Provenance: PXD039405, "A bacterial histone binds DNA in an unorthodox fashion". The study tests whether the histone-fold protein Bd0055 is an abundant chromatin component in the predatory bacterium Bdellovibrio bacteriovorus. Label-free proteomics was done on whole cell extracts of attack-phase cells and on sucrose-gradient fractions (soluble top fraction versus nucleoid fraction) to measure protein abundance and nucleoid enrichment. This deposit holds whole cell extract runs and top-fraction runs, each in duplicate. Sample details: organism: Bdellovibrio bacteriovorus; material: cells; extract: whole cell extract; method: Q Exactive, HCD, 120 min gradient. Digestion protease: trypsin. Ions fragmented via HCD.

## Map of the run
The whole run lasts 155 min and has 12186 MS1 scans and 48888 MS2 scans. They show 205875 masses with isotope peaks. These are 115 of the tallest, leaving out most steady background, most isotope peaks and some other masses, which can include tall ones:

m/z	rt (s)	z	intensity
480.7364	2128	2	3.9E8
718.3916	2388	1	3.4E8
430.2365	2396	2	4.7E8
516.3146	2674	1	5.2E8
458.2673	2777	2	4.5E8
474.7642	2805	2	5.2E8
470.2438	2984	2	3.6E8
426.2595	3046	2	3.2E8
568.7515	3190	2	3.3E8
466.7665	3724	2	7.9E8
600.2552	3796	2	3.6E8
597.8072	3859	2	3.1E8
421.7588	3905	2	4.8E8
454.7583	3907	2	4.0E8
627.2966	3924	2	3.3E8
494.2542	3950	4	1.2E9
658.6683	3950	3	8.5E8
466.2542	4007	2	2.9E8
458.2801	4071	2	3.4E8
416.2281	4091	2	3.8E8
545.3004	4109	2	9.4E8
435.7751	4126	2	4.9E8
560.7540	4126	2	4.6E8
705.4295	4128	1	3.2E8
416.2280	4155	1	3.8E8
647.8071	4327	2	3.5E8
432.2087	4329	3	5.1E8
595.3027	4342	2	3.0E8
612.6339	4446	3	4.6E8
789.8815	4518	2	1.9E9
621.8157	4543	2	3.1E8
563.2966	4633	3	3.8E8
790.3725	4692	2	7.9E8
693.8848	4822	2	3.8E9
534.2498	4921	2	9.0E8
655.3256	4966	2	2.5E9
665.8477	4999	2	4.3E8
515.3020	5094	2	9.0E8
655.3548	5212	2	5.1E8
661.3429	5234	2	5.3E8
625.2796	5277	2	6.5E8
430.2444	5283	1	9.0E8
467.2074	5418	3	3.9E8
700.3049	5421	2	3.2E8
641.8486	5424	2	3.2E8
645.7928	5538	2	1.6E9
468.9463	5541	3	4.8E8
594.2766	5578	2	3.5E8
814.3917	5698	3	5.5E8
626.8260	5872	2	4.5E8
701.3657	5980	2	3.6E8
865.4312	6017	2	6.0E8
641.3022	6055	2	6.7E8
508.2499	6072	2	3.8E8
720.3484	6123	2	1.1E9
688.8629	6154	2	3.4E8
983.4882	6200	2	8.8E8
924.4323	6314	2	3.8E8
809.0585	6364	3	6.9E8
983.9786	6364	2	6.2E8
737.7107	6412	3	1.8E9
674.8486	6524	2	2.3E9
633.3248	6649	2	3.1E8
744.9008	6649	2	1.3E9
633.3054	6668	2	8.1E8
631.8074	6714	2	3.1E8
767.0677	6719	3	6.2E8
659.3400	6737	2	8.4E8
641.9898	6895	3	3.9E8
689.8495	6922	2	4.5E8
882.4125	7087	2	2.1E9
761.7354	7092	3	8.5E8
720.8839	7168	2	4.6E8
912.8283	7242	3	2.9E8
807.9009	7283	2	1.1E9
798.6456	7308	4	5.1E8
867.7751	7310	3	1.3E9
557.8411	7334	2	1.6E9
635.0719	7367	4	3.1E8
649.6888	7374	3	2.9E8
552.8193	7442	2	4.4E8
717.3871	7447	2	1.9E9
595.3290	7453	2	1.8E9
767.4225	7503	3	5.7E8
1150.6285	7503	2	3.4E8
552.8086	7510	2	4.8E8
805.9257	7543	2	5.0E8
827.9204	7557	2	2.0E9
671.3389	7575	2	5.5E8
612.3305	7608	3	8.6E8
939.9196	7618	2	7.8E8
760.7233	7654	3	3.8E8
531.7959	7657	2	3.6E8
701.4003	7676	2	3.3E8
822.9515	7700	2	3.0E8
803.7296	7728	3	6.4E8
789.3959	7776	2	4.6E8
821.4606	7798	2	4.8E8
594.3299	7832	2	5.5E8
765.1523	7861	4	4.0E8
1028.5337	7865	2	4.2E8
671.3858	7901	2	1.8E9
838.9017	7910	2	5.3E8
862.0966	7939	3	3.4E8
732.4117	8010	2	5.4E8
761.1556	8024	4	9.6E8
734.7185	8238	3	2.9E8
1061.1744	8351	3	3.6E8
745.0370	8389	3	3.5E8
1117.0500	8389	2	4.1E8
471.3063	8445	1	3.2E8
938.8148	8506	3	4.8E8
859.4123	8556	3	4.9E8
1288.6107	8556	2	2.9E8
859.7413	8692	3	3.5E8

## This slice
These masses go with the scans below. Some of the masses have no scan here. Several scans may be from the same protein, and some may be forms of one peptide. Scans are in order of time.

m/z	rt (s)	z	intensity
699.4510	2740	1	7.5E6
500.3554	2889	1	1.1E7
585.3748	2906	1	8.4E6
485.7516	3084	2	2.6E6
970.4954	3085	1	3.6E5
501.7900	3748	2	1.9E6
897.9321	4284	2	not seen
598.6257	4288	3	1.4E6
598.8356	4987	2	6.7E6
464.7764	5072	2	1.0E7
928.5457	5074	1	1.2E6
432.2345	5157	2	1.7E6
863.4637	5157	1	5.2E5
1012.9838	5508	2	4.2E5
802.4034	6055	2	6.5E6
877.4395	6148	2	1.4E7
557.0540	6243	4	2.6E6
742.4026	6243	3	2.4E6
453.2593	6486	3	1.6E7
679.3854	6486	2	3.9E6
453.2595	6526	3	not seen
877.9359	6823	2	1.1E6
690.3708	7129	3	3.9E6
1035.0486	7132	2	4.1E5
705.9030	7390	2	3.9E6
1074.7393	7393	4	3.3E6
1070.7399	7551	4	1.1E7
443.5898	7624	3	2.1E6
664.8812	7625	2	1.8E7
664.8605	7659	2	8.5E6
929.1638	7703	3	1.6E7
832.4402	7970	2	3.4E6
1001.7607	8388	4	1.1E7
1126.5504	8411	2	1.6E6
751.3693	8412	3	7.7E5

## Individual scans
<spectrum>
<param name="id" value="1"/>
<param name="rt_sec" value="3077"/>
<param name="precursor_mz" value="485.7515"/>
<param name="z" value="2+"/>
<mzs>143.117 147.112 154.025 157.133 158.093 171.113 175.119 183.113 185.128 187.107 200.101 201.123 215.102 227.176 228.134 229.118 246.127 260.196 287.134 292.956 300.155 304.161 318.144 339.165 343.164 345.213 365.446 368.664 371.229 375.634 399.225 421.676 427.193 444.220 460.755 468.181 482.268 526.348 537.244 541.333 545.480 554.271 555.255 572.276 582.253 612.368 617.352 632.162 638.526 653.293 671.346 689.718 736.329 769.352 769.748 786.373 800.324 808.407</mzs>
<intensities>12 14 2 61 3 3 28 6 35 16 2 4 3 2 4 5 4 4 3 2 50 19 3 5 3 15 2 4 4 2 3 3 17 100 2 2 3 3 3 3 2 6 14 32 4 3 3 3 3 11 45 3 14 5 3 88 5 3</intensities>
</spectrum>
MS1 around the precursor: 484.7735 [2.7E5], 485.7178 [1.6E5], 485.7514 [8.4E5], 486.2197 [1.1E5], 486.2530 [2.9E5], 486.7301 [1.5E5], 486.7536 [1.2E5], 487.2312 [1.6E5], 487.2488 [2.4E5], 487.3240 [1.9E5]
What it could be:
1. ALDVQPGDR: 99%
Fragment matches: y1 = 175.119; y4 = 444.220; y5 = 572.276; y6 = 671.346; y7 = 786.373; b2 = 185.128; b3 = 300.155; b4 = 399.225; y1-NH3 = 158.093; y4-NH3 = 427.193; y5-H2O = 554.271; y5-NH3 = 555.255; y7-NH3 = 769.352; a2 = 157.133; a4 = 371.229; DV-CO internal = 187.107; LD-CO internal = 201.123; DV internal = 215.102; VQ internal = 228.134; LD internal = 229.118; DVQ internal = 343.164

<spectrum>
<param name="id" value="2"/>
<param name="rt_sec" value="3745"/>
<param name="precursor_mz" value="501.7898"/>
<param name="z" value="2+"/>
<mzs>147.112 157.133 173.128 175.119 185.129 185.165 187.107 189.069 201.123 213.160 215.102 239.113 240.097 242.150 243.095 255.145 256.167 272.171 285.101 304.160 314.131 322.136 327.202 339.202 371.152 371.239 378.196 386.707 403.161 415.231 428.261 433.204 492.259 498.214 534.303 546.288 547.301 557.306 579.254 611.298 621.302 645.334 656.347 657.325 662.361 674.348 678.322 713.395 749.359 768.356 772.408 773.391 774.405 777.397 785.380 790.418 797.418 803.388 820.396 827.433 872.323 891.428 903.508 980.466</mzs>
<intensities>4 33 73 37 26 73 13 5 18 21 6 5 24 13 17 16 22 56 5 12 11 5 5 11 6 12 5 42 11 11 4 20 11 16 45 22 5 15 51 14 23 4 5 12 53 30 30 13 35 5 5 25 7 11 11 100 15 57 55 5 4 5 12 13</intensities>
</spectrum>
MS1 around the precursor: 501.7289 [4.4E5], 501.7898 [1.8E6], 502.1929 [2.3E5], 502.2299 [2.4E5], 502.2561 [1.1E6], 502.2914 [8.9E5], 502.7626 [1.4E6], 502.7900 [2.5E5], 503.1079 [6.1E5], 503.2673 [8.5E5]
What it could be:
1. VIQQYVPR: 99%
Fragment matches: y1 = 175.119; y2 = 272.171; y3 = 371.239; y4 = 534.303; y5 = 662.361; y6 = 790.418; y7 = 903.508; b2 = 213.160; y2-NH3 = 255.145; y5-NH3 = 645.334; y6-NH3 = 773.391; b6-H2O = 713.395; a2 = 185.165
Probably mixed in: ALAAVGSMER/2 at m/z 502.76, with b2 = 185.129; b3 = 256.167; y2 = 304.160; b4 = 327.202; y5 = 579.254; y6 = 678.322; y7 = 749.359; y8 = 820.396

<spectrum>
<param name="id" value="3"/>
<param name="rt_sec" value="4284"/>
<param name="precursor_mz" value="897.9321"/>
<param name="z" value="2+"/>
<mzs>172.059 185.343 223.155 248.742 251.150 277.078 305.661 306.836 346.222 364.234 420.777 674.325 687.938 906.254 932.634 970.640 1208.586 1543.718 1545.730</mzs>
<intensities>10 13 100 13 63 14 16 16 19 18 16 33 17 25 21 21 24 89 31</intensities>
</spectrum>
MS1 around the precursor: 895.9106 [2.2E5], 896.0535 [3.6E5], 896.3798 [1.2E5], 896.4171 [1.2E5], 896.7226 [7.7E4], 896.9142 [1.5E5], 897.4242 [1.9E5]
What it could be:
1. HILENQAAQDEWSPR selected as M+1: 60%
Fragment matches: y5 = 674.325; y13 = 1543.718; b2 = 251.150; b3 = 364.234; b3-H2O = 346.222; a2 = 223.155

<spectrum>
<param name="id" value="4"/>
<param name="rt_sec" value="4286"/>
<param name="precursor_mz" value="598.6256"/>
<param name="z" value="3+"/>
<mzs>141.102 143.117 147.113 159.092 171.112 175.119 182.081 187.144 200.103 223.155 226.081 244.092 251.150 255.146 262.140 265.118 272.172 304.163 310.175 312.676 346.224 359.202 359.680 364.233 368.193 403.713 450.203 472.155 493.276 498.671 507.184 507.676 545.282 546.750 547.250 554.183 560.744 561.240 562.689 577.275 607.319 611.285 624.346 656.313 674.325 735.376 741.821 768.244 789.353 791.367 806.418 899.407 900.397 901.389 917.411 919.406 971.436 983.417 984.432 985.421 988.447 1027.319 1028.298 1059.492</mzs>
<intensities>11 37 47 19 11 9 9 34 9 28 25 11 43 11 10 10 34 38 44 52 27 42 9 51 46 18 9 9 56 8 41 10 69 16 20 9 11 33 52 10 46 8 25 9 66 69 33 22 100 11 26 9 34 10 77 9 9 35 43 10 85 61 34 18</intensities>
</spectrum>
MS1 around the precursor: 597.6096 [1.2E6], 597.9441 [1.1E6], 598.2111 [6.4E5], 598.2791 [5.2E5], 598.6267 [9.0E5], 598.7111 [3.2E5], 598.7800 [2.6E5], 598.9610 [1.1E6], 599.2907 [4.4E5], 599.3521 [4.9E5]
What it could be:
1. HILENQAAQDEWSPR: 99%
Fragment matches: y1 = 175.119; y2 = 272.172; y3 = 359.202; y4 = 545.282; y5 = 674.325; y6 = 789.353; y7 = 917.411; y8 = 988.447; y9 = 1059.492; b2 = 251.150; b3 = 364.233; b4 = 493.276; b5 = 607.319; b5^2 = 304.163; b6 = 735.376; b6^2 = 368.193; b7 = 806.418; b7^2 = 403.713; y2-NH3 = 255.146; y5-H2O = 656.313; y7-H2O = 899.407; y7-H2O^2 = 450.203; b3-H2O = 346.224; b6-NH3^2 = 359.680; a2 = 223.155; QA internal = 200.103; EN-H2O internal = 226.081; EN internal = 244.092; immonium W = 159.092

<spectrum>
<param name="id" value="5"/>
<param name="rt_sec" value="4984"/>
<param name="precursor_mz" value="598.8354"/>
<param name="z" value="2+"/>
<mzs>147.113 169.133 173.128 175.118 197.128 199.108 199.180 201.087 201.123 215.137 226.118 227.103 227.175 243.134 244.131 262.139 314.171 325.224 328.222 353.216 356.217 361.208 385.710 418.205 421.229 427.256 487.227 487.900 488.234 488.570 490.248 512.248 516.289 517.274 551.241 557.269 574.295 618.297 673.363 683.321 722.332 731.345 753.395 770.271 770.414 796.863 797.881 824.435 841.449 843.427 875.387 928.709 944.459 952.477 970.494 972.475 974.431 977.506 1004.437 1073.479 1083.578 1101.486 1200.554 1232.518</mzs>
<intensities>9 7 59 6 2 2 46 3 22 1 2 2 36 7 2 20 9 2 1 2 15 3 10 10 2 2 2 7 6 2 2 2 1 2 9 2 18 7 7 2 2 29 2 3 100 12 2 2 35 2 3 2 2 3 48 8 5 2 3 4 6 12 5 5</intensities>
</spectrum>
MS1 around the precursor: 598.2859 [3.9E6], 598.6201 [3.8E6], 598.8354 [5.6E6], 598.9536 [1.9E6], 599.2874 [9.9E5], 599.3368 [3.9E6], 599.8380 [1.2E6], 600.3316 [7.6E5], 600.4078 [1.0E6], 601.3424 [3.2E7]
What it could be:
1. LLEAPVGVGGER: 99%
Fragment matches: y1 = 175.118; y4 = 418.205; y5 = 517.274; y6 = 574.295; y7 = 673.363; y8 = 770.414; y8^2 = 385.710; y9 = 841.449; y9^2 = 421.229; y10 = 970.494; y11 = 1083.578; b2 = 227.175; b3 = 356.217; b4 = 427.256; y6-NH3 = 557.269; y8-NH3 = 753.395; y10-H2O = 952.477; a2 = 199.180; a3 = 328.222; PV-CO internal = 169.133; PV internal = 197.128; EA internal = 201.087; LE-CO internal = 215.137; LE internal = 243.134; LEA internal = 314.171; PVGV internal = 353.216

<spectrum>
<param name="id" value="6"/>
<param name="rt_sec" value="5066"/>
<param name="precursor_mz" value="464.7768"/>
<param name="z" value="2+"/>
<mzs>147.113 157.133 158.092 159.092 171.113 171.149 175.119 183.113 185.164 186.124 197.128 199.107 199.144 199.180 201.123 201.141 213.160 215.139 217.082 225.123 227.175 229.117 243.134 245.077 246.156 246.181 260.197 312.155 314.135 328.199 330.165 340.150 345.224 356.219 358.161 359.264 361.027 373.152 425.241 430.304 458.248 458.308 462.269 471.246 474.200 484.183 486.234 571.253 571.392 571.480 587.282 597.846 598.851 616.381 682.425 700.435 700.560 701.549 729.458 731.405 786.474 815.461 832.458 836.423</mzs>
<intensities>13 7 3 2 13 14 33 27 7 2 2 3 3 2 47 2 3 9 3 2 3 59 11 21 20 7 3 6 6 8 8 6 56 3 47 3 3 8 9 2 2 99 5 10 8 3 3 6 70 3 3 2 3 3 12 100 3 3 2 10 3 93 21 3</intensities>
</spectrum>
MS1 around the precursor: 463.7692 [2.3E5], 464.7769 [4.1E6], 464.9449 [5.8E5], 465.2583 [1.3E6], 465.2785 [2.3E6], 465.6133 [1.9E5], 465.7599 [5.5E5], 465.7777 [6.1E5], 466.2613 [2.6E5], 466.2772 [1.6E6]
What it could be:
1. LDELIVAR: 99%
Fragment matches: y1 = 175.119; y2 = 246.156; y3 = 345.224; y4 = 458.308; y5 = 571.392; y6 = 700.435; y7 = 815.461; b2 = 229.117; b3 = 358.161; b4 = 471.246; y1-NH3 = 158.092; y3-NH3 = 328.199; y6-H2O = 682.425; b3-H2O = 340.150; a2 = 201.123; a3 = 330.165; VA internal = 171.113; IV-CO internal = 185.164; LI-CO internal = 199.180; IV internal = 213.160; EL-CO internal = 215.139; DE-CO internal = 217.082; EL-H2O internal = 225.123; LI internal = 227.175; EL internal = 243.134; DE internal = 245.077; ELI internal = 356.219

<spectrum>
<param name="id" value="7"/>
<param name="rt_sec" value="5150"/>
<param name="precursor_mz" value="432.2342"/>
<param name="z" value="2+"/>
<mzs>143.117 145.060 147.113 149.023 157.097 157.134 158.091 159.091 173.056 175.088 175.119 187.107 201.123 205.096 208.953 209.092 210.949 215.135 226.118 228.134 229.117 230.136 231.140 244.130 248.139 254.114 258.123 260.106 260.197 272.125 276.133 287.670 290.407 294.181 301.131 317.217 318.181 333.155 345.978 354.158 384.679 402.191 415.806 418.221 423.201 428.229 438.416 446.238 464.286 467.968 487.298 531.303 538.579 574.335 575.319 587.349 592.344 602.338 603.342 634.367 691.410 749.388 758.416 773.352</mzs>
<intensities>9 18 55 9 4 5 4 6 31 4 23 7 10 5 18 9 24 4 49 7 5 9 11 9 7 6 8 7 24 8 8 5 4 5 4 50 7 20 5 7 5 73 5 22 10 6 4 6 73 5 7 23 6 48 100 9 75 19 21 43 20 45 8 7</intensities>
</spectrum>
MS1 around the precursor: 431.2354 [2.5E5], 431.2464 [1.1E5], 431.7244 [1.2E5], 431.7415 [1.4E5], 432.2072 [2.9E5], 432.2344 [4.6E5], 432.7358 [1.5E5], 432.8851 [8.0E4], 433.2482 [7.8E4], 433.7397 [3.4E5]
What it could be:
1. DGVQFGLK: 99%
Fragment matches: y1 = 147.113; y2 = 260.197; y3 = 317.217; y4 = 464.286; y5 = 592.344; y6 = 691.410; b2 = 173.056; b3 = 272.125; y5-NH3 = 575.319; b3-H2O = 254.114; a2 = 145.060; a3 = 244.130; GV internal = 157.097; FG internal = 205.096; VQ internal = 228.134; QF-CO internal = 248.139; QF internal = 276.133; FGL internal = 318.181; QFG internal = 333.155; QFGL internal = 446.238

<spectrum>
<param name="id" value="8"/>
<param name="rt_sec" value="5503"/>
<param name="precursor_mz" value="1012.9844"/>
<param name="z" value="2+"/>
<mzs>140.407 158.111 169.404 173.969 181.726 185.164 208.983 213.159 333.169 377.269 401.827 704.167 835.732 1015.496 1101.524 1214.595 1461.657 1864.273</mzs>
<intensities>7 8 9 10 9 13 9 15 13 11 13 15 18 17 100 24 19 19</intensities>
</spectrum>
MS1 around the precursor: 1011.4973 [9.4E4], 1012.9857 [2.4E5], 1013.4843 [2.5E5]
What it could be:
1. IVYSTC[+57.0215]SISPAENDDVVR: 60%
Fragment matches: y10 = 1101.524; y11 = 1214.595; y13 = 1461.657; b2 = 213.159; a2 = 185.164

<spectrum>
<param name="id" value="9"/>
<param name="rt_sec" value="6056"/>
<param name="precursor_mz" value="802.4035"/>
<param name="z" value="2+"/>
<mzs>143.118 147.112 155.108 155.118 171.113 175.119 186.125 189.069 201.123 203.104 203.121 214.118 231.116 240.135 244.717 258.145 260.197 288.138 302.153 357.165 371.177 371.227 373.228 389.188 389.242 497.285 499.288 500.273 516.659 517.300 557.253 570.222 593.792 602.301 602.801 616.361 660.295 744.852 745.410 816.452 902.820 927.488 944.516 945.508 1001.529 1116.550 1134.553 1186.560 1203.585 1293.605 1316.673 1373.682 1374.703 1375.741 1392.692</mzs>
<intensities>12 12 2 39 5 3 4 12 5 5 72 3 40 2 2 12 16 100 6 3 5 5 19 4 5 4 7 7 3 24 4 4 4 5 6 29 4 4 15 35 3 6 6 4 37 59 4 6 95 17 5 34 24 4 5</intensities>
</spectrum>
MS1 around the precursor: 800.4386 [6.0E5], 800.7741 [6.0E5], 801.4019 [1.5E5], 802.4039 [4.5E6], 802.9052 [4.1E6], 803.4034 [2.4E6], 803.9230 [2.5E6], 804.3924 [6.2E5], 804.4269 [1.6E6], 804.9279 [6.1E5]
What it could be: no reliable match

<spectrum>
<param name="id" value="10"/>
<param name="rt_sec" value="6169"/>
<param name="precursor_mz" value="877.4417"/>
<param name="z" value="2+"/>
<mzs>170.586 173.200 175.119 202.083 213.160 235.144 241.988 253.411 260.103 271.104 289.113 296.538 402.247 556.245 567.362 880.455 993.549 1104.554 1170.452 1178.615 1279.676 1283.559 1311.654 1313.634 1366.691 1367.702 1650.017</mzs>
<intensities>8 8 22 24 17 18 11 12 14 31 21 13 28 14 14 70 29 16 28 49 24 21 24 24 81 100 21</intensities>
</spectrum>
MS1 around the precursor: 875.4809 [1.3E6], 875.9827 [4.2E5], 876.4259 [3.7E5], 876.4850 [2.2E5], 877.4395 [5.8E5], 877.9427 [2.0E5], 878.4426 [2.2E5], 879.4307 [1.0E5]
What it could be:
1. SNSVSTGQIYDTVLNR: 99%
Fragment matches: y1 = 175.119; y3 = 402.247; y7 = 880.455; y8 = 993.549; y10 = 1178.615; y11 = 1279.676; y12 = 1366.691; b2 = 202.083; b3 = 289.113; y9-NH3 = 1104.554; b3-H2O = 271.104; VL internal = 213.160; y12 isotope = 1367.702

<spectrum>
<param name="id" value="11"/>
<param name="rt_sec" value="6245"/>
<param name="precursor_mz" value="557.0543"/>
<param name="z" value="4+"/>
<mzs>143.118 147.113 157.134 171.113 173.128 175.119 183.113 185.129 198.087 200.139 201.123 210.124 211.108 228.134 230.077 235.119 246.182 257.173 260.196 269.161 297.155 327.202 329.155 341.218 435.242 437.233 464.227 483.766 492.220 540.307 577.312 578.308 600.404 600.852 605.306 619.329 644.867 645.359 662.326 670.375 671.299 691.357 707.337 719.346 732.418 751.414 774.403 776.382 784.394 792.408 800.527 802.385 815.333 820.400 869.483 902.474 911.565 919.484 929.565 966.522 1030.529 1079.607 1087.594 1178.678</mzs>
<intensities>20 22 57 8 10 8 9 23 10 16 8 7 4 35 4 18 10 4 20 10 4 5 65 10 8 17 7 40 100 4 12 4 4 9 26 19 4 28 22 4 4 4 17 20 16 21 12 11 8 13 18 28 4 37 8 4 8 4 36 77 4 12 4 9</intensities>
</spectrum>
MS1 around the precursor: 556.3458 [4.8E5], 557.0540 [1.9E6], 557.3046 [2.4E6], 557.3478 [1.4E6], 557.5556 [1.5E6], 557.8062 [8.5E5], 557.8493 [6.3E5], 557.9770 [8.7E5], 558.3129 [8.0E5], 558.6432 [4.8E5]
What it could be:
1. RGDYLGGTVQVIPHITEEIK: 99%
Fragment matches: y1 = 147.113; y2 = 260.196; y5 = 619.329; y6 = 732.418; y7^2 = 435.242; y8 = 966.522; y8^2 = 483.766; y9 = 1079.607; y9^2 = 540.307; y10 = 1178.678; b3 = 329.155; b4 = 492.220; b5 = 605.306; b6 = 662.326; b7 = 719.346; b8 = 820.400; y11-H2O^2 = 644.867; y11-NH3^2 = 645.359; b8-H2O = 802.385; a4 = 464.227; a5 = 577.312; LG-CO internal = 143.118; LG internal = 171.113; TV-CO internal = 173.128; TV-H2O internal = 183.113; VQ-CO internal = 200.139; TV internal = 201.123; VQ internal = 228.134; PH internal = 235.119; VQV internal = 327.202; QVI internal = 341.218; PHITEE internal = 707.337

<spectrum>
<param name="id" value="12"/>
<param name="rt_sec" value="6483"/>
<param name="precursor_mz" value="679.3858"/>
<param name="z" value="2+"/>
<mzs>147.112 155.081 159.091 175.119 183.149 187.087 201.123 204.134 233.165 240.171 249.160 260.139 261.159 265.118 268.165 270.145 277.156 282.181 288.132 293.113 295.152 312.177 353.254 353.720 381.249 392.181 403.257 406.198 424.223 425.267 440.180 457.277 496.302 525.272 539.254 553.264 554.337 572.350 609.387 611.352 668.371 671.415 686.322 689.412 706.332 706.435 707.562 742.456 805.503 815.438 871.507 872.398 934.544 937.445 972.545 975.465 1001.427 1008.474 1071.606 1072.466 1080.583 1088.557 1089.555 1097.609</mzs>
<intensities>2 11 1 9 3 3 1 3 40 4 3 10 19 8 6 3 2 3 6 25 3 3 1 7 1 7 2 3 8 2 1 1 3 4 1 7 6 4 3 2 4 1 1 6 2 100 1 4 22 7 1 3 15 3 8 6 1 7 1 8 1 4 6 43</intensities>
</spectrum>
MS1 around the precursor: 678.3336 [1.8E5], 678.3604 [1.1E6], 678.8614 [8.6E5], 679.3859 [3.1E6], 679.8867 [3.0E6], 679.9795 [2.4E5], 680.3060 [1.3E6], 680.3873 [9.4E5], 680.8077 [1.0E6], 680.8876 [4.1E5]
What it could be:
1. FIYEVPLALHR: 99%
Fragment matches: y1 = 175.119; y2 = 312.177; y3 = 425.267; y4 = 496.302; y5 = 609.387; y6 = 706.435; y6^2 = 353.720; y7 = 805.503; y7^2 = 403.257; y8 = 934.544; y9 = 1097.609; b2 = 261.159; b3 = 424.223; b4 = 553.264; y2-NH3 = 295.152; y6-NH3 = 689.412; y9-NH3 = 1080.583; a2 = 233.165; a4 = 525.272; IY-CO internal = 249.160; YE-CO internal = 265.118; IY internal = 277.156; PLA internal = 282.181; YE internal = 293.113; VPLA internal = 381.249; YEV internal = 392.181; IYE internal = 406.198
Probably mixed in: SSLVTEAVGAGLVR/2 at m/z 679.89, with y6 = 572.350; y7 = 671.415; y8 = 742.456; y10 = 972.545

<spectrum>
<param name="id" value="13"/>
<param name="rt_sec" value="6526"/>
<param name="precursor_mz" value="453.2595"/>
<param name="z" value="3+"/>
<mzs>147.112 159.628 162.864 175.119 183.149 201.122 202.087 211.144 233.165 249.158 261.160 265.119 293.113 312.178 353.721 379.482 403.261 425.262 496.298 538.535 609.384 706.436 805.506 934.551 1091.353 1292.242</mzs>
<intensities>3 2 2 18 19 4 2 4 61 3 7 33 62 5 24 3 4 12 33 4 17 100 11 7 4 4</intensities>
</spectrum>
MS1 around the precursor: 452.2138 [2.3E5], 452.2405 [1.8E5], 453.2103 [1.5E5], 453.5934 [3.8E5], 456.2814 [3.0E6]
The same neutral mass as scan 12, at another charge. Recurring here: that scan's y3, y4, y5, y6, y6^2, y7, y7^2 and y8.
What it could be:
1. FIYEVPLALHR: 99%
Fragment matches: y1 = 175.119; y2 = 312.178; y3 = 425.262; y4 = 496.298; y5 = 609.384; y6 = 706.436; y6^2 = 353.721; y7 = 805.506; y7^2 = 403.261; y8 = 934.551; b2 = 261.160; a2 = 233.165; PL-CO internal = 183.149; PL internal = 211.144; YE-CO internal = 265.119; YE internal = 293.113

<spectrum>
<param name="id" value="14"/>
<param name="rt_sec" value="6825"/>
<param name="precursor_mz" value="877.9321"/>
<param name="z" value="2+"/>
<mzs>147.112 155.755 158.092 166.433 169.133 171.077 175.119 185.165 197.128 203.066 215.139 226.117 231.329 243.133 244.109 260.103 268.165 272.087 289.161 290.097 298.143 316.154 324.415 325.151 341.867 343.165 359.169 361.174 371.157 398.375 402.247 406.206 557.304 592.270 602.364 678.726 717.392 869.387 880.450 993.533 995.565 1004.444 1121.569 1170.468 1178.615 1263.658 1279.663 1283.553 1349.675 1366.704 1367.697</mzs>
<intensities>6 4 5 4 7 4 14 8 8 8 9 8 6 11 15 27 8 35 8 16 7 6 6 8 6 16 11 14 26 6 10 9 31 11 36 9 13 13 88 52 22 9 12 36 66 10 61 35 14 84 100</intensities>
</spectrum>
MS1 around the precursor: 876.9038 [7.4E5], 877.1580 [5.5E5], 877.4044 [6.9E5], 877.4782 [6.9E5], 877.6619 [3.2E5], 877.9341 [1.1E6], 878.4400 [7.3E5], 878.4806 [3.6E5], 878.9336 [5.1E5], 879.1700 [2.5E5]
Against scan 10, this peptide measures about 0.98 Da heavier. The peaks in common include that scan's y1, y3, y7, y8, y10, y11 and y12. Shifted by that mass: that scan's b2 to 203.066, b3 to 290.097.
What it could be:
1. SN[+0.9840]SVSTGQIYDTVLNR: 90%
Fragment matches: y1 = 175.119; y2 = 289.161; y3 = 402.247; y5 = 602.364; y6 = 717.392; y7 = 880.450; y8 = 993.533; y10 = 1178.615; y11 = 1279.663; y12 = 1366.704; b2 = 203.066; b3 = 290.097; y1-NH3 = 158.092; y12-NH3 = 1349.675; b3-H2O = 272.087; b4-H2O = 371.157; y12 isotope = 1367.697

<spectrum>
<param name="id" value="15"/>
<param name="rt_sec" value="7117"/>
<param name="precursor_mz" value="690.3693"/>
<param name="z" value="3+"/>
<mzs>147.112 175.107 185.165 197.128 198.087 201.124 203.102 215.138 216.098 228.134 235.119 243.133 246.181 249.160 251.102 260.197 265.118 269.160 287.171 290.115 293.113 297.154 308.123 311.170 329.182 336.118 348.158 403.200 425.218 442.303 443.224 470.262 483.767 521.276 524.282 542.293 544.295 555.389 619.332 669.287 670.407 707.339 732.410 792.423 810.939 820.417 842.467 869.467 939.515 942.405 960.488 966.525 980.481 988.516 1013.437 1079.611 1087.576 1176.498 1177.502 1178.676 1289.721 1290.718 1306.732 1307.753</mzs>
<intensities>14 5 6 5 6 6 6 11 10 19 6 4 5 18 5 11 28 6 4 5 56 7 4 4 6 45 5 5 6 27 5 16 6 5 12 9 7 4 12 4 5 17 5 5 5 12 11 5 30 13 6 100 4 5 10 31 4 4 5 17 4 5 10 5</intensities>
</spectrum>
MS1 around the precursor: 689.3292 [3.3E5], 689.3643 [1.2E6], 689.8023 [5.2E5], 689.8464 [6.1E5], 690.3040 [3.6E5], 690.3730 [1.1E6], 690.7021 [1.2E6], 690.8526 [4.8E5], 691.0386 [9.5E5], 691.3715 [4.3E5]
Compared with scan 11, the neutral mass is about 156.10 Da lighter. The peaks in common include scan 11's y1, y2, y5, y6, y8, y8^2, y9 and y10. Moved by the same mass: that scan's b4 to 336.118 (b3 here).
What it could be:
1. GDYLGGTVQVIPHITEEIK: 99%
Fragment matches: y1 = 147.112; y2 = 260.197; y5 = 619.332; y6 = 732.410; y7 = 869.467; y8 = 966.525; y8^2 = 483.767; y9 = 1079.611; y10 = 1178.676; y11 = 1306.732; y15^2 = 810.939; b3 = 336.118; y11-NH3 = 1289.721; a3 = 308.123; GGT-H2O internal = 198.087; GGT internal = 216.098; LGG internal = 228.134; TVQ-H2O internal = 311.170; TVQ internal = 329.182; PHITEE internal = 707.339; y11-NH3 isotope = 1290.718
Probably mixed in: TTYASWDEFMK/2 at m/z 689.80, with b2 = 203.102; y3 = 425.218; y5 = 669.287; y7 = 942.405; y8 = 1013.437; y9 = 1176.498

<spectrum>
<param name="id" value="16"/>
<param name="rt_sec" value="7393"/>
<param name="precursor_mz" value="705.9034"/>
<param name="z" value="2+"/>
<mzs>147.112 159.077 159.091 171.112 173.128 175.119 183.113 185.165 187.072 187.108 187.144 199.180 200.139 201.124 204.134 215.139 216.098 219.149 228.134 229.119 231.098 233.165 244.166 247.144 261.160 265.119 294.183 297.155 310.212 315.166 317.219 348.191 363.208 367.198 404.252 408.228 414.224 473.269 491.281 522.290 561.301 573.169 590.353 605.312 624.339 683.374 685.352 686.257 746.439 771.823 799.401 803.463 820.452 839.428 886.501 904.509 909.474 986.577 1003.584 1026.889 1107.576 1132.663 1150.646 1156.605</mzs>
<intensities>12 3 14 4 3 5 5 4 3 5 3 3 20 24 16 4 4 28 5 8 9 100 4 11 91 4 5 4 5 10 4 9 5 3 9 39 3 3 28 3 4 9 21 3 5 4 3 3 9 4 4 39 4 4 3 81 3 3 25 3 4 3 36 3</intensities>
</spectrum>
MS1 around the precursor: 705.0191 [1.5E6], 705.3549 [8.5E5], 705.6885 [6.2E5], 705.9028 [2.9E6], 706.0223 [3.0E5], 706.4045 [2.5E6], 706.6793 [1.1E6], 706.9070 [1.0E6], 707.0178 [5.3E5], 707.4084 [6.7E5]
What it could be:
1. FIFVTGGVVSSIGK: 99%
Fragment matches: y1 = 147.112; y2 = 204.134; y3 = 317.219; y4 = 404.252; y5 = 491.281; y6 = 590.353; y8 = 746.439; y9 = 803.463; y10 = 904.509; y11 = 1003.584; y12 = 1150.646; b2 = 261.160; b3 = 408.228; y2-NH3 = 187.108; y5-H2O = 473.269; y10-H2O = 886.501; a2 = 233.165; TG internal = 159.077; IG internal = 171.112; VT-CO internal = 173.128; VT-H2O internal = 183.113; VT internal = 201.124; TGG internal = 216.098; FV-CO internal = 219.149; FV internal = 247.144; VTGG internal = 315.166; FVT internal = 348.191

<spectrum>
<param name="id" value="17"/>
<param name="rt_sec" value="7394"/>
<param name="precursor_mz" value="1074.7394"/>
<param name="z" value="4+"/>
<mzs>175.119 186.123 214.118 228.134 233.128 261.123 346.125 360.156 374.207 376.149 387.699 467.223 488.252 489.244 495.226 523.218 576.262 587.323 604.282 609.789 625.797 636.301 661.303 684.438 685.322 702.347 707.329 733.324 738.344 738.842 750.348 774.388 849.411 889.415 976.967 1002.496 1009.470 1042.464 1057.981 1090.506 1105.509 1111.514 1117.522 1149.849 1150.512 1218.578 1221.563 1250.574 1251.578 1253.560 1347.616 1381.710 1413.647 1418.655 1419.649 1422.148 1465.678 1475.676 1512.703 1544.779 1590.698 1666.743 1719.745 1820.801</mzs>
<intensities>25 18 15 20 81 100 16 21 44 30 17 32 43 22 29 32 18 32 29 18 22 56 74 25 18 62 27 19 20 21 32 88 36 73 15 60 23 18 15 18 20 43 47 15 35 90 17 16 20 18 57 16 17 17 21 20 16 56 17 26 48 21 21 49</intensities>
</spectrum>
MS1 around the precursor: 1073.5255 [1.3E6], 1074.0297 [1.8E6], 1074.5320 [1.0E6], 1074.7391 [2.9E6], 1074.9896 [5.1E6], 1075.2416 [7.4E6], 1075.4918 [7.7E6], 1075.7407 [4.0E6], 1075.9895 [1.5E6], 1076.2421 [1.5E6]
What it could be:
1. FDPYLNVDPGTM[+15.9949]SPLQHGEVYVTEDGAETDLDLGHYER: 99%
Fragment matches: y1 = 175.119; y3 = 467.223; y4 = 604.282; y5 = 661.303; y6 = 774.388; y6^2 = 387.699; y7 = 889.415; y8 = 1002.496; y9 = 1117.522; y10 = 1218.578; y10^2 = 609.789; y11 = 1347.616; y12 = 1418.655; y13 = 1475.676; y13^2 = 738.344; y14 = 1590.698; y15 = 1719.745; y16 = 1820.801; y25^2 = 1422.148; y26^2 = 1465.678; y30^2 = 1666.743; y30^3 = 1111.514; y31^3 = 1149.849; b3 = 360.156; b4 = 523.218; b5 = 636.301; b6 = 750.348; b7 = 849.411; b19^2 = 1057.981; y25-NH3^2 = 1413.647; b6-NH3 = 733.324; a4 = 495.226; NV-CO internal = 186.123; NV internal = 214.118; LN internal = 228.134; PY-CO internal = 233.128; PY internal = 261.123; TED internal = 346.125; PYL internal = 374.207; DPY internal = 376.149; PYLN internal = 488.252; PYLNVD internal = 702.347; y13^2 isotope = 738.842; y12 isotope = 1419.649

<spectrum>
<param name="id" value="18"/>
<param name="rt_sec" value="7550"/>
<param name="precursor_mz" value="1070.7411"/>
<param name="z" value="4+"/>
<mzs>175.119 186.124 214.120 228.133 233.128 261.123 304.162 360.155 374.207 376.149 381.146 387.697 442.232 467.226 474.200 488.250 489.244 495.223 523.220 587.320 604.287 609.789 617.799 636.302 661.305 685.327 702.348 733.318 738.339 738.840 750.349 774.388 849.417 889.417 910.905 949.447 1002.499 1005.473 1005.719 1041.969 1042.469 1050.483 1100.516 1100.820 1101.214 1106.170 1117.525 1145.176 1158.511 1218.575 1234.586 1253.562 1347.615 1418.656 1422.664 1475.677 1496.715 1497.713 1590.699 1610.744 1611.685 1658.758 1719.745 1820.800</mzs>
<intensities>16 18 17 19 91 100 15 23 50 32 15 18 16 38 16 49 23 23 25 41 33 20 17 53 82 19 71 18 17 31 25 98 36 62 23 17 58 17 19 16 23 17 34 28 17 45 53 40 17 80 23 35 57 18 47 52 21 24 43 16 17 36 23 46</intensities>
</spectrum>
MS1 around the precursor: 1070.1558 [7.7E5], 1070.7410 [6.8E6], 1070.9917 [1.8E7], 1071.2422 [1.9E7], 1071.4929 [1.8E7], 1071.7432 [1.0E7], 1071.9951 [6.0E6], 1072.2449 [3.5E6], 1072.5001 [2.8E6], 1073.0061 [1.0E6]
Relative to scan 17, the neutral mass is about 15.99 Da lighter. The peaks in common include that scan's y10^2, y11, y12, y13, y13^2, y14, y15 and y16. Shifted by that mass, divided by the ion's charge: that scan's y30^2 to 1658.758, y30^3 to 1106.170.
What it could be:
1. FDPYLNVDPGTMSPLQHGEVYVTEDGAETDLDLGHYER: 99%
Fragment matches: y1 = 175.119; y2 = 304.162; y3 = 467.226; y4 = 604.287; y5 = 661.305; y6 = 774.388; y6^2 = 387.697; y7 = 889.417; y8 = 1002.499; y9 = 1117.525; y10 = 1218.575; y10^2 = 609.789; y11 = 1347.615; y12 = 1418.656; y13 = 1475.677; y13^2 = 738.339; y14 = 1590.699; y15 = 1719.745; y16 = 1820.800; y16^2 = 910.905; y18^2 = 1041.969; y30^2 = 1658.758; y30^3 = 1106.170; b3 = 360.155; b4 = 523.220; b5 = 636.302; b6 = 750.349; b7 = 849.417; b6-NH3 = 733.318; b10-H2O = 1100.516; a4 = 495.223; NV-CO internal = 186.124; NV internal = 214.120; LN internal = 228.133; PY-CO internal = 233.128; PY internal = 261.123; PYL internal = 374.207; DPY internal = 376.149; LNVD internal = 442.232; PGTMS internal = 474.200; PYLN internal = 488.250; PYLNV internal = 587.320; PYLNVD internal = 702.348; y18^2 isotope = 1042.469

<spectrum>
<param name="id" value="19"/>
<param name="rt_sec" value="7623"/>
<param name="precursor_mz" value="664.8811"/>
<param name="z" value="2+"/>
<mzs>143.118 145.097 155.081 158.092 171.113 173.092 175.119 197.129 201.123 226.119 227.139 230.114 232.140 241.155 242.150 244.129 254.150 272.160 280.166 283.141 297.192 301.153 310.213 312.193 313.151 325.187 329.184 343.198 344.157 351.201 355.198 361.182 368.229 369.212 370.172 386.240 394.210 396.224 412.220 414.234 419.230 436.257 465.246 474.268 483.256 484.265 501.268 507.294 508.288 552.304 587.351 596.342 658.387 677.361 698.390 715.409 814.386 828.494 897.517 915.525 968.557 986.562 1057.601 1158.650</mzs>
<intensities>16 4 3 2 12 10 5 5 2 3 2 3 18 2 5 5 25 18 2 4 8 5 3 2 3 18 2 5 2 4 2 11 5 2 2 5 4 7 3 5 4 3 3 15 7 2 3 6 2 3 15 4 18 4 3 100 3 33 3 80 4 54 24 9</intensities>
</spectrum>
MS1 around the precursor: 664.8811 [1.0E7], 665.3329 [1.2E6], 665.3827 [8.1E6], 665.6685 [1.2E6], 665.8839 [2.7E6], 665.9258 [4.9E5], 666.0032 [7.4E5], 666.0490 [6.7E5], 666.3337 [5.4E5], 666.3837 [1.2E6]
What it could be:
1. GLTAASLGALLEGR: 99%
Fragment matches: y1 = 175.119; y2 = 232.140; y3 = 361.182; y4 = 474.268; y5 = 587.351; y6 = 658.387; y7 = 715.409; y8 = 828.494; y9 = 915.525; y10 = 986.562; y11 = 1057.601; y12 = 1158.650; b2 = 171.113; b3 = 272.160; b4 = 343.198; b5 = 414.234; b6 = 501.268; y1-NH3 = 158.092; y3-NH3 = 344.157; y7-NH3 = 698.390; y9-H2O = 897.517; y10-H2O = 968.557; b3-H2O = 254.150; b4-H2O = 325.187; b5-H2O = 396.224; b6-H2O = 483.256; b7-H2O = 596.342; a2 = 143.118; a5 = 386.240; TA-CO internal = 145.097; TA-H2O internal = 155.081; TA internal = 173.092; SL internal = 201.123; TAA-H2O internal = 226.119; AAS internal = 230.114; LGA internal = 242.150; TAA internal = 244.129; ASLG internal = 329.184

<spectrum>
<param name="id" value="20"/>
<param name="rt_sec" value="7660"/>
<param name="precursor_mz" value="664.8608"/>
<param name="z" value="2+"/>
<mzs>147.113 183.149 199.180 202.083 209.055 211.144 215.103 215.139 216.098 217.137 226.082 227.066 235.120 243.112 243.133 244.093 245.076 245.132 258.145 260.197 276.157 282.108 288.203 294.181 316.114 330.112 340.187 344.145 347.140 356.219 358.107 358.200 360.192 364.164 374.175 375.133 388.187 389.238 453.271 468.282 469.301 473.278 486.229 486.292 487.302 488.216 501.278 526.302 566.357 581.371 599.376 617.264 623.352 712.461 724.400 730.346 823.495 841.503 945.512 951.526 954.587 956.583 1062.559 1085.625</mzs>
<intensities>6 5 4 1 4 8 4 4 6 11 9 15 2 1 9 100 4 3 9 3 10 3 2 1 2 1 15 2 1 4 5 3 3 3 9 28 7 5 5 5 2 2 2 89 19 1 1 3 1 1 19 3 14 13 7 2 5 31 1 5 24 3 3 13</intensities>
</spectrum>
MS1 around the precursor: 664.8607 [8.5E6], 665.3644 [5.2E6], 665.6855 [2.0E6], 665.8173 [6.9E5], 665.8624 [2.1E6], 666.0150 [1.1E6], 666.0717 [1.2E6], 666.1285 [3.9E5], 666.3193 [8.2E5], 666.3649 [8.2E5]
What it could be:
1. DQMIEILPLEK: 99%
Fragment matches: y1 = 147.113; y2 = 276.157; y3 = 389.238; y4 = 486.292; y5 = 599.376; y6 = 712.461; y7 = 841.503; y8 = 954.587; y9 = 1085.625; b2 = 244.093; b3 = 375.133; b4 = 488.216; b5 = 617.264; b6 = 730.346; y2-H2O = 258.145; y4-H2O = 468.282; y5-H2O = 581.371; y7-H2O = 823.495; b2-H2O = 226.082; b2-NH3 = 227.066; b3-NH3 = 358.107; a2 = 216.098; a3 = 347.140; LP-CO internal = 183.149; LP internal = 211.144; IE-CO internal = 215.139; MI-CO internal = 217.137; IE internal = 243.133; MI internal = 245.132; PLE internal = 340.187; IEI internal = 356.219; MIE internal = 374.175; EILP internal = 453.271; IEIL internal = 469.301

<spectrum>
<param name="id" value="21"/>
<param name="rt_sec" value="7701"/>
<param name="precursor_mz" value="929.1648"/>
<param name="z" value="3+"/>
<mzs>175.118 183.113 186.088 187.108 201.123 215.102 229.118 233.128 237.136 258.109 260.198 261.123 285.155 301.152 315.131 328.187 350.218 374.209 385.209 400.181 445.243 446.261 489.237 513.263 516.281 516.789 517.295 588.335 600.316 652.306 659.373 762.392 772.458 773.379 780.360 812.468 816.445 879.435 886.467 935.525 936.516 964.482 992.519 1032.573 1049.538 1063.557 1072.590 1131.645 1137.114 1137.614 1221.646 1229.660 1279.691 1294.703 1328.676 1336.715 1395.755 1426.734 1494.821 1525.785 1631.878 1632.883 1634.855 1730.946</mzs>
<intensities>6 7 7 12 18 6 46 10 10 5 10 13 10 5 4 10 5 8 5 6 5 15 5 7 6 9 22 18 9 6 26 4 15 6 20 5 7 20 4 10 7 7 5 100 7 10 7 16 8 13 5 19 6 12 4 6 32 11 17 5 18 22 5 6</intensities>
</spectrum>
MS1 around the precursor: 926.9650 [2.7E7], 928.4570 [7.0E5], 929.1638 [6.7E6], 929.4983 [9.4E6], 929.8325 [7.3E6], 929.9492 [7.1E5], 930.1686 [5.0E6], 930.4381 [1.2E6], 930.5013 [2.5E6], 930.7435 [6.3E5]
What it could be:
1. IDVGQENSVLVHVTYVPYIAAAGELK: 70%
2. LDVGQENSVLVHVTYVPYIAAAGELK: 25%
These differ only by I and L, which have the same mass.
Fragment matches for the first candidate: y2 = 260.198; y4 = 446.261; y5 = 517.295; y6 = 588.335; y7 = 659.373; y8 = 772.458; y9 = 935.525; y10 = 1032.573; y10^2 = 516.789; y11 = 1131.645; y12 = 1294.703; y13 = 1395.755; y14 = 1494.821; y15 = 1631.878; y15^2 = 816.445; y16 = 1730.946; y20^2 = 1072.590; y21^2 = 1137.114; y23^2 = 1229.660; b2 = 229.118; b3 = 328.187; b4 = 385.209; b5 = 513.263; a2 = 201.123; GQ internal = 186.088; SV internal = 187.108; DV internal = 215.102; PY-CO internal = 233.128; VH internal = 237.136; QE internal = 258.109; PY internal = 261.123; VGQ internal = 285.155; NSV internal = 301.152; GQE internal = 315.131; LVH internal = 350.218; PYI internal = 374.209; DVGQ internal = 400.181; PYIA internal = 445.243; PYIAA internal = 516.281; y21^2 isotope = 1137.614; y15 isotope = 1632.883

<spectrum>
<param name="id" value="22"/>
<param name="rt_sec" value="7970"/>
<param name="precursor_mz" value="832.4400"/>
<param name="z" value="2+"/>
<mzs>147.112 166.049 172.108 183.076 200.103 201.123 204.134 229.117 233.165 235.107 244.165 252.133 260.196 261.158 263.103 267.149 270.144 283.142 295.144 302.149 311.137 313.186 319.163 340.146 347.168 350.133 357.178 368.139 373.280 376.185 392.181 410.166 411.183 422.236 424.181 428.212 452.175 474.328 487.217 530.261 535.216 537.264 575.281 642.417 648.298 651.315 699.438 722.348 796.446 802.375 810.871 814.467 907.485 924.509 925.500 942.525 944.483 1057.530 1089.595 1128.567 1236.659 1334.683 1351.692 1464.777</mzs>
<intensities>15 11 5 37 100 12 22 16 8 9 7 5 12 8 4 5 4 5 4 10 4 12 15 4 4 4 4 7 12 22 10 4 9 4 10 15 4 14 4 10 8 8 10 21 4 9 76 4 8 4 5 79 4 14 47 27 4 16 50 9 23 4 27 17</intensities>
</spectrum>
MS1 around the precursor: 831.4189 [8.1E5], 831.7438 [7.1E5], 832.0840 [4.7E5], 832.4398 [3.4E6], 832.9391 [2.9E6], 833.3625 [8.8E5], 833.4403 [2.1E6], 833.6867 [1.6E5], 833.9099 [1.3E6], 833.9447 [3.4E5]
What it could be:
1. AQLDFFQN[+0.9840]GPATLLK: 99%
Fragment matches: y1 = 147.112; y2 = 260.196; y3 = 373.280; y4 = 474.328; y6 = 642.417; y7 = 699.438; y8 = 814.467; y9 = 942.525; y10 = 1089.595; y11 = 1236.659; y12 = 1351.692; y13 = 1464.777; b2 = 200.103; b3 = 313.186; b4 = 428.212; b5 = 575.281; b6 = 722.348; y9-H2O = 924.509; y9-NH3 = 925.500; b2-NH3 = 183.076; b4-NH3 = 411.183; a2 = 172.108; LD-CO internal = 201.123; LD internal = 229.117; DF-CO internal = 235.107; PAT-H2O internal = 252.133; DF internal = 263.103; FF-CO internal = 267.149; PAT internal = 270.144; FF internal = 295.144; QLD internal = 357.178; LDF internal = 376.185

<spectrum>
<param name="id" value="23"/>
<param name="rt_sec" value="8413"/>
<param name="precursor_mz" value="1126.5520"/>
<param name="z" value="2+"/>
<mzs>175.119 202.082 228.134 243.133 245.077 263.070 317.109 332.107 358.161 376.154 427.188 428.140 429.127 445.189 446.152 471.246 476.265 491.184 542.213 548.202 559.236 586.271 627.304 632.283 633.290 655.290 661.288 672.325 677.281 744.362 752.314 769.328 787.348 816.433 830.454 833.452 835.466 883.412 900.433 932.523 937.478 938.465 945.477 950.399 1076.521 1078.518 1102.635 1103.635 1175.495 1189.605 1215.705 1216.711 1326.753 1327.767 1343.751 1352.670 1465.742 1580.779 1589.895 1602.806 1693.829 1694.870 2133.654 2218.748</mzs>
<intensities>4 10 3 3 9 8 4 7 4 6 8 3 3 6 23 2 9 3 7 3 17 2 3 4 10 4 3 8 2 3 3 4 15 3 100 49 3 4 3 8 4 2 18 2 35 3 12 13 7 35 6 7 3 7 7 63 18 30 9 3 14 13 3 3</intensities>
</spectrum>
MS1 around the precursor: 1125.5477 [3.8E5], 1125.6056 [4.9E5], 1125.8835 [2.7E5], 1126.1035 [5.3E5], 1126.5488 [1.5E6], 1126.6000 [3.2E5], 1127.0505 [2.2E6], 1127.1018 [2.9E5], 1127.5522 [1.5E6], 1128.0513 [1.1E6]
What it could be:
1. NSDELLDIYIMDPASVMVAR: 99%
Fragment matches: y1 = 175.119; y4 = 476.265; y8 = 830.454; y9 = 945.477; y10 = 1076.521; y11 = 1189.605; y12 = 1352.670; y13 = 1465.742; y14 = 1580.779; b2 = 202.082; b3 = 317.109; b4 = 446.152; b5 = 559.236; b6 = 672.325; b7 = 787.348; b8 = 900.433; b4-H2O = 428.140; b4-NH3 = 429.127; b5-NH3 = 542.213; b6-NH3 = 655.290; b8-NH3 = 883.412; EL internal = 243.133; DE internal = 245.077; SDE internal = 332.107; DEL internal = 358.161; DELL internal = 471.246
Probably mixed in: M[+15.9949]DLDGIFVQIGLVPNSQFLK/2 at m/z 1125.60, with b2 = 263.070; b3 = 376.154; b4 = 491.184; b5 = 548.202; b6 = 661.288; y7 = 833.452; y8 = 932.523; y11 = 1215.705; y14 = 1589.895

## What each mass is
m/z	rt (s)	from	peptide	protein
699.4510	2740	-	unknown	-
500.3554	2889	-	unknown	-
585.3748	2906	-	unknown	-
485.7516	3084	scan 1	ALDVQPGDR	NOL1/NOP2/Sun domain family member 4 (Q6MP46)
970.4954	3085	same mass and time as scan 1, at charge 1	ALDVQPGDR	NOL1/NOP2/Sun domain family member 4 (Q6MP46)
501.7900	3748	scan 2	VIQQYVPR	NOL1/NOP2/Sun domain family member 4 (Q6MP46)
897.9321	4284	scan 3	HILENQAAQDEWSPR selected as M+1 (uncertain)	NOL1/NOP2/Sun domain family member 4 (Q6MP46), if the peptide is right
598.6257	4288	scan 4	HILENQAAQDEWSPR	NOL1/NOP2/Sun domain family member 4 (Q6MP46)
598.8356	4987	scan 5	LLEAPVGVGGER	NOL1/NOP2/Sun domain family member 4 (Q6MP46)
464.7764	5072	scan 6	LDELIVAR	pyrG
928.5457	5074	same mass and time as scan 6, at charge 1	LDELIVAR	pyrG
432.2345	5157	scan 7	DGVQFGLK	NOL1/NOP2/Sun domain family member 4 (Q6MP46)
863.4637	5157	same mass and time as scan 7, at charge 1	DGVQFGLK	NOL1/NOP2/Sun domain family member 4 (Q6MP46)
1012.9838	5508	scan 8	IVYSTC[+57.0215]SISPAENDDVVR (uncertain)	NOL1/NOP2/Sun domain family member 4 (Q6MP46), if the peptide is right
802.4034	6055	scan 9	unknown	-
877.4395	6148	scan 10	SNSVSTGQIYDTVLNR	pyrG
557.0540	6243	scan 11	RGDYLGGTVQVIPHITEEIK	pyrG
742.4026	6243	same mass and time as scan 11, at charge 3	RGDYLGGTVQVIPHITEEIK	pyrG
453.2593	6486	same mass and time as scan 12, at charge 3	FIYEVPLALHR	pyrG
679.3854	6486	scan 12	FIYEVPLALHR	pyrG
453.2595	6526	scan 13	FIYEVPLALHR	pyrG
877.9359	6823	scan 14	SN[+0.9840]SVSTGQIYDTVLNR	pyrG
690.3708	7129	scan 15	GDYLGGTVQVIPHITEEIK	pyrG
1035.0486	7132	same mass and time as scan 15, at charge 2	GDYLGGTVQVIPHITEEIK	pyrG
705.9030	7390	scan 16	FIFVTGGVVSSIGK	pyrG
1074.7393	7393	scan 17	FDPYLNVDPGTM[+15.9949]SPLQHGEVYVTEDGAETDLDLGHYER	pyrG
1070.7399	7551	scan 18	FDPYLNVDPGTMSPLQHGEVYVTEDGAETDLDLGHYER	pyrG
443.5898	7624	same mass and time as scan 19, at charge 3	GLTAASLGALLEGR	pyrG
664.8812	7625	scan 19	GLTAASLGALLEGR	pyrG
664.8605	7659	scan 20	DQMIEILPLEK	Lipoprotein (Q6MNJ2)
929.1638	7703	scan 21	IDVGQENSVLVHVTYVPYIAAAGELK (I or L uncertain)	pyrG
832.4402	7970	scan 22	AQLDFFQN[+0.9840]GPATLLK	Lipoprotein (Q6MNJ2)
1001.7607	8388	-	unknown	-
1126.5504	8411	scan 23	NSDELLDIYIMDPASVMVAR	NOL1/NOP2/Sun domain family member 4 (Q6MP46)
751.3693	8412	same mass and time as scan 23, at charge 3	NSDELLDIYIMDPASVMVAR	NOL1/NOP2/Sun domain family member 4 (Q6MP46)

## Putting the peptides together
- Scans 1, 2, 4, 5, 7 and 23: 6 peptides of NOL1/NOP2/Sun domain family member 4 (Bd1019, Q6MP46). These scans cover residues 75-103, 144-151, 163-170, 189-203 and 258-269 of its 296 residues. Scans 3 and 8 may belong here too.
- Scans 6, 10, 11, 12, 13, 14, 15, 16, 17, 18, 19 and 21: 9 peptides of CTP synthase (pyrG, Q6MPP0). These scans cover residues 5-32, 41-78, 87-102, 105-124, 162-187, 243-253 and 256-263 of its 534 residues.
- Scans 20 and 22: 2 peptides of Lipoprotein (Bd1261, Q6MNJ2). These scans cover residues 102-116 and 154-164 of its 166 residues.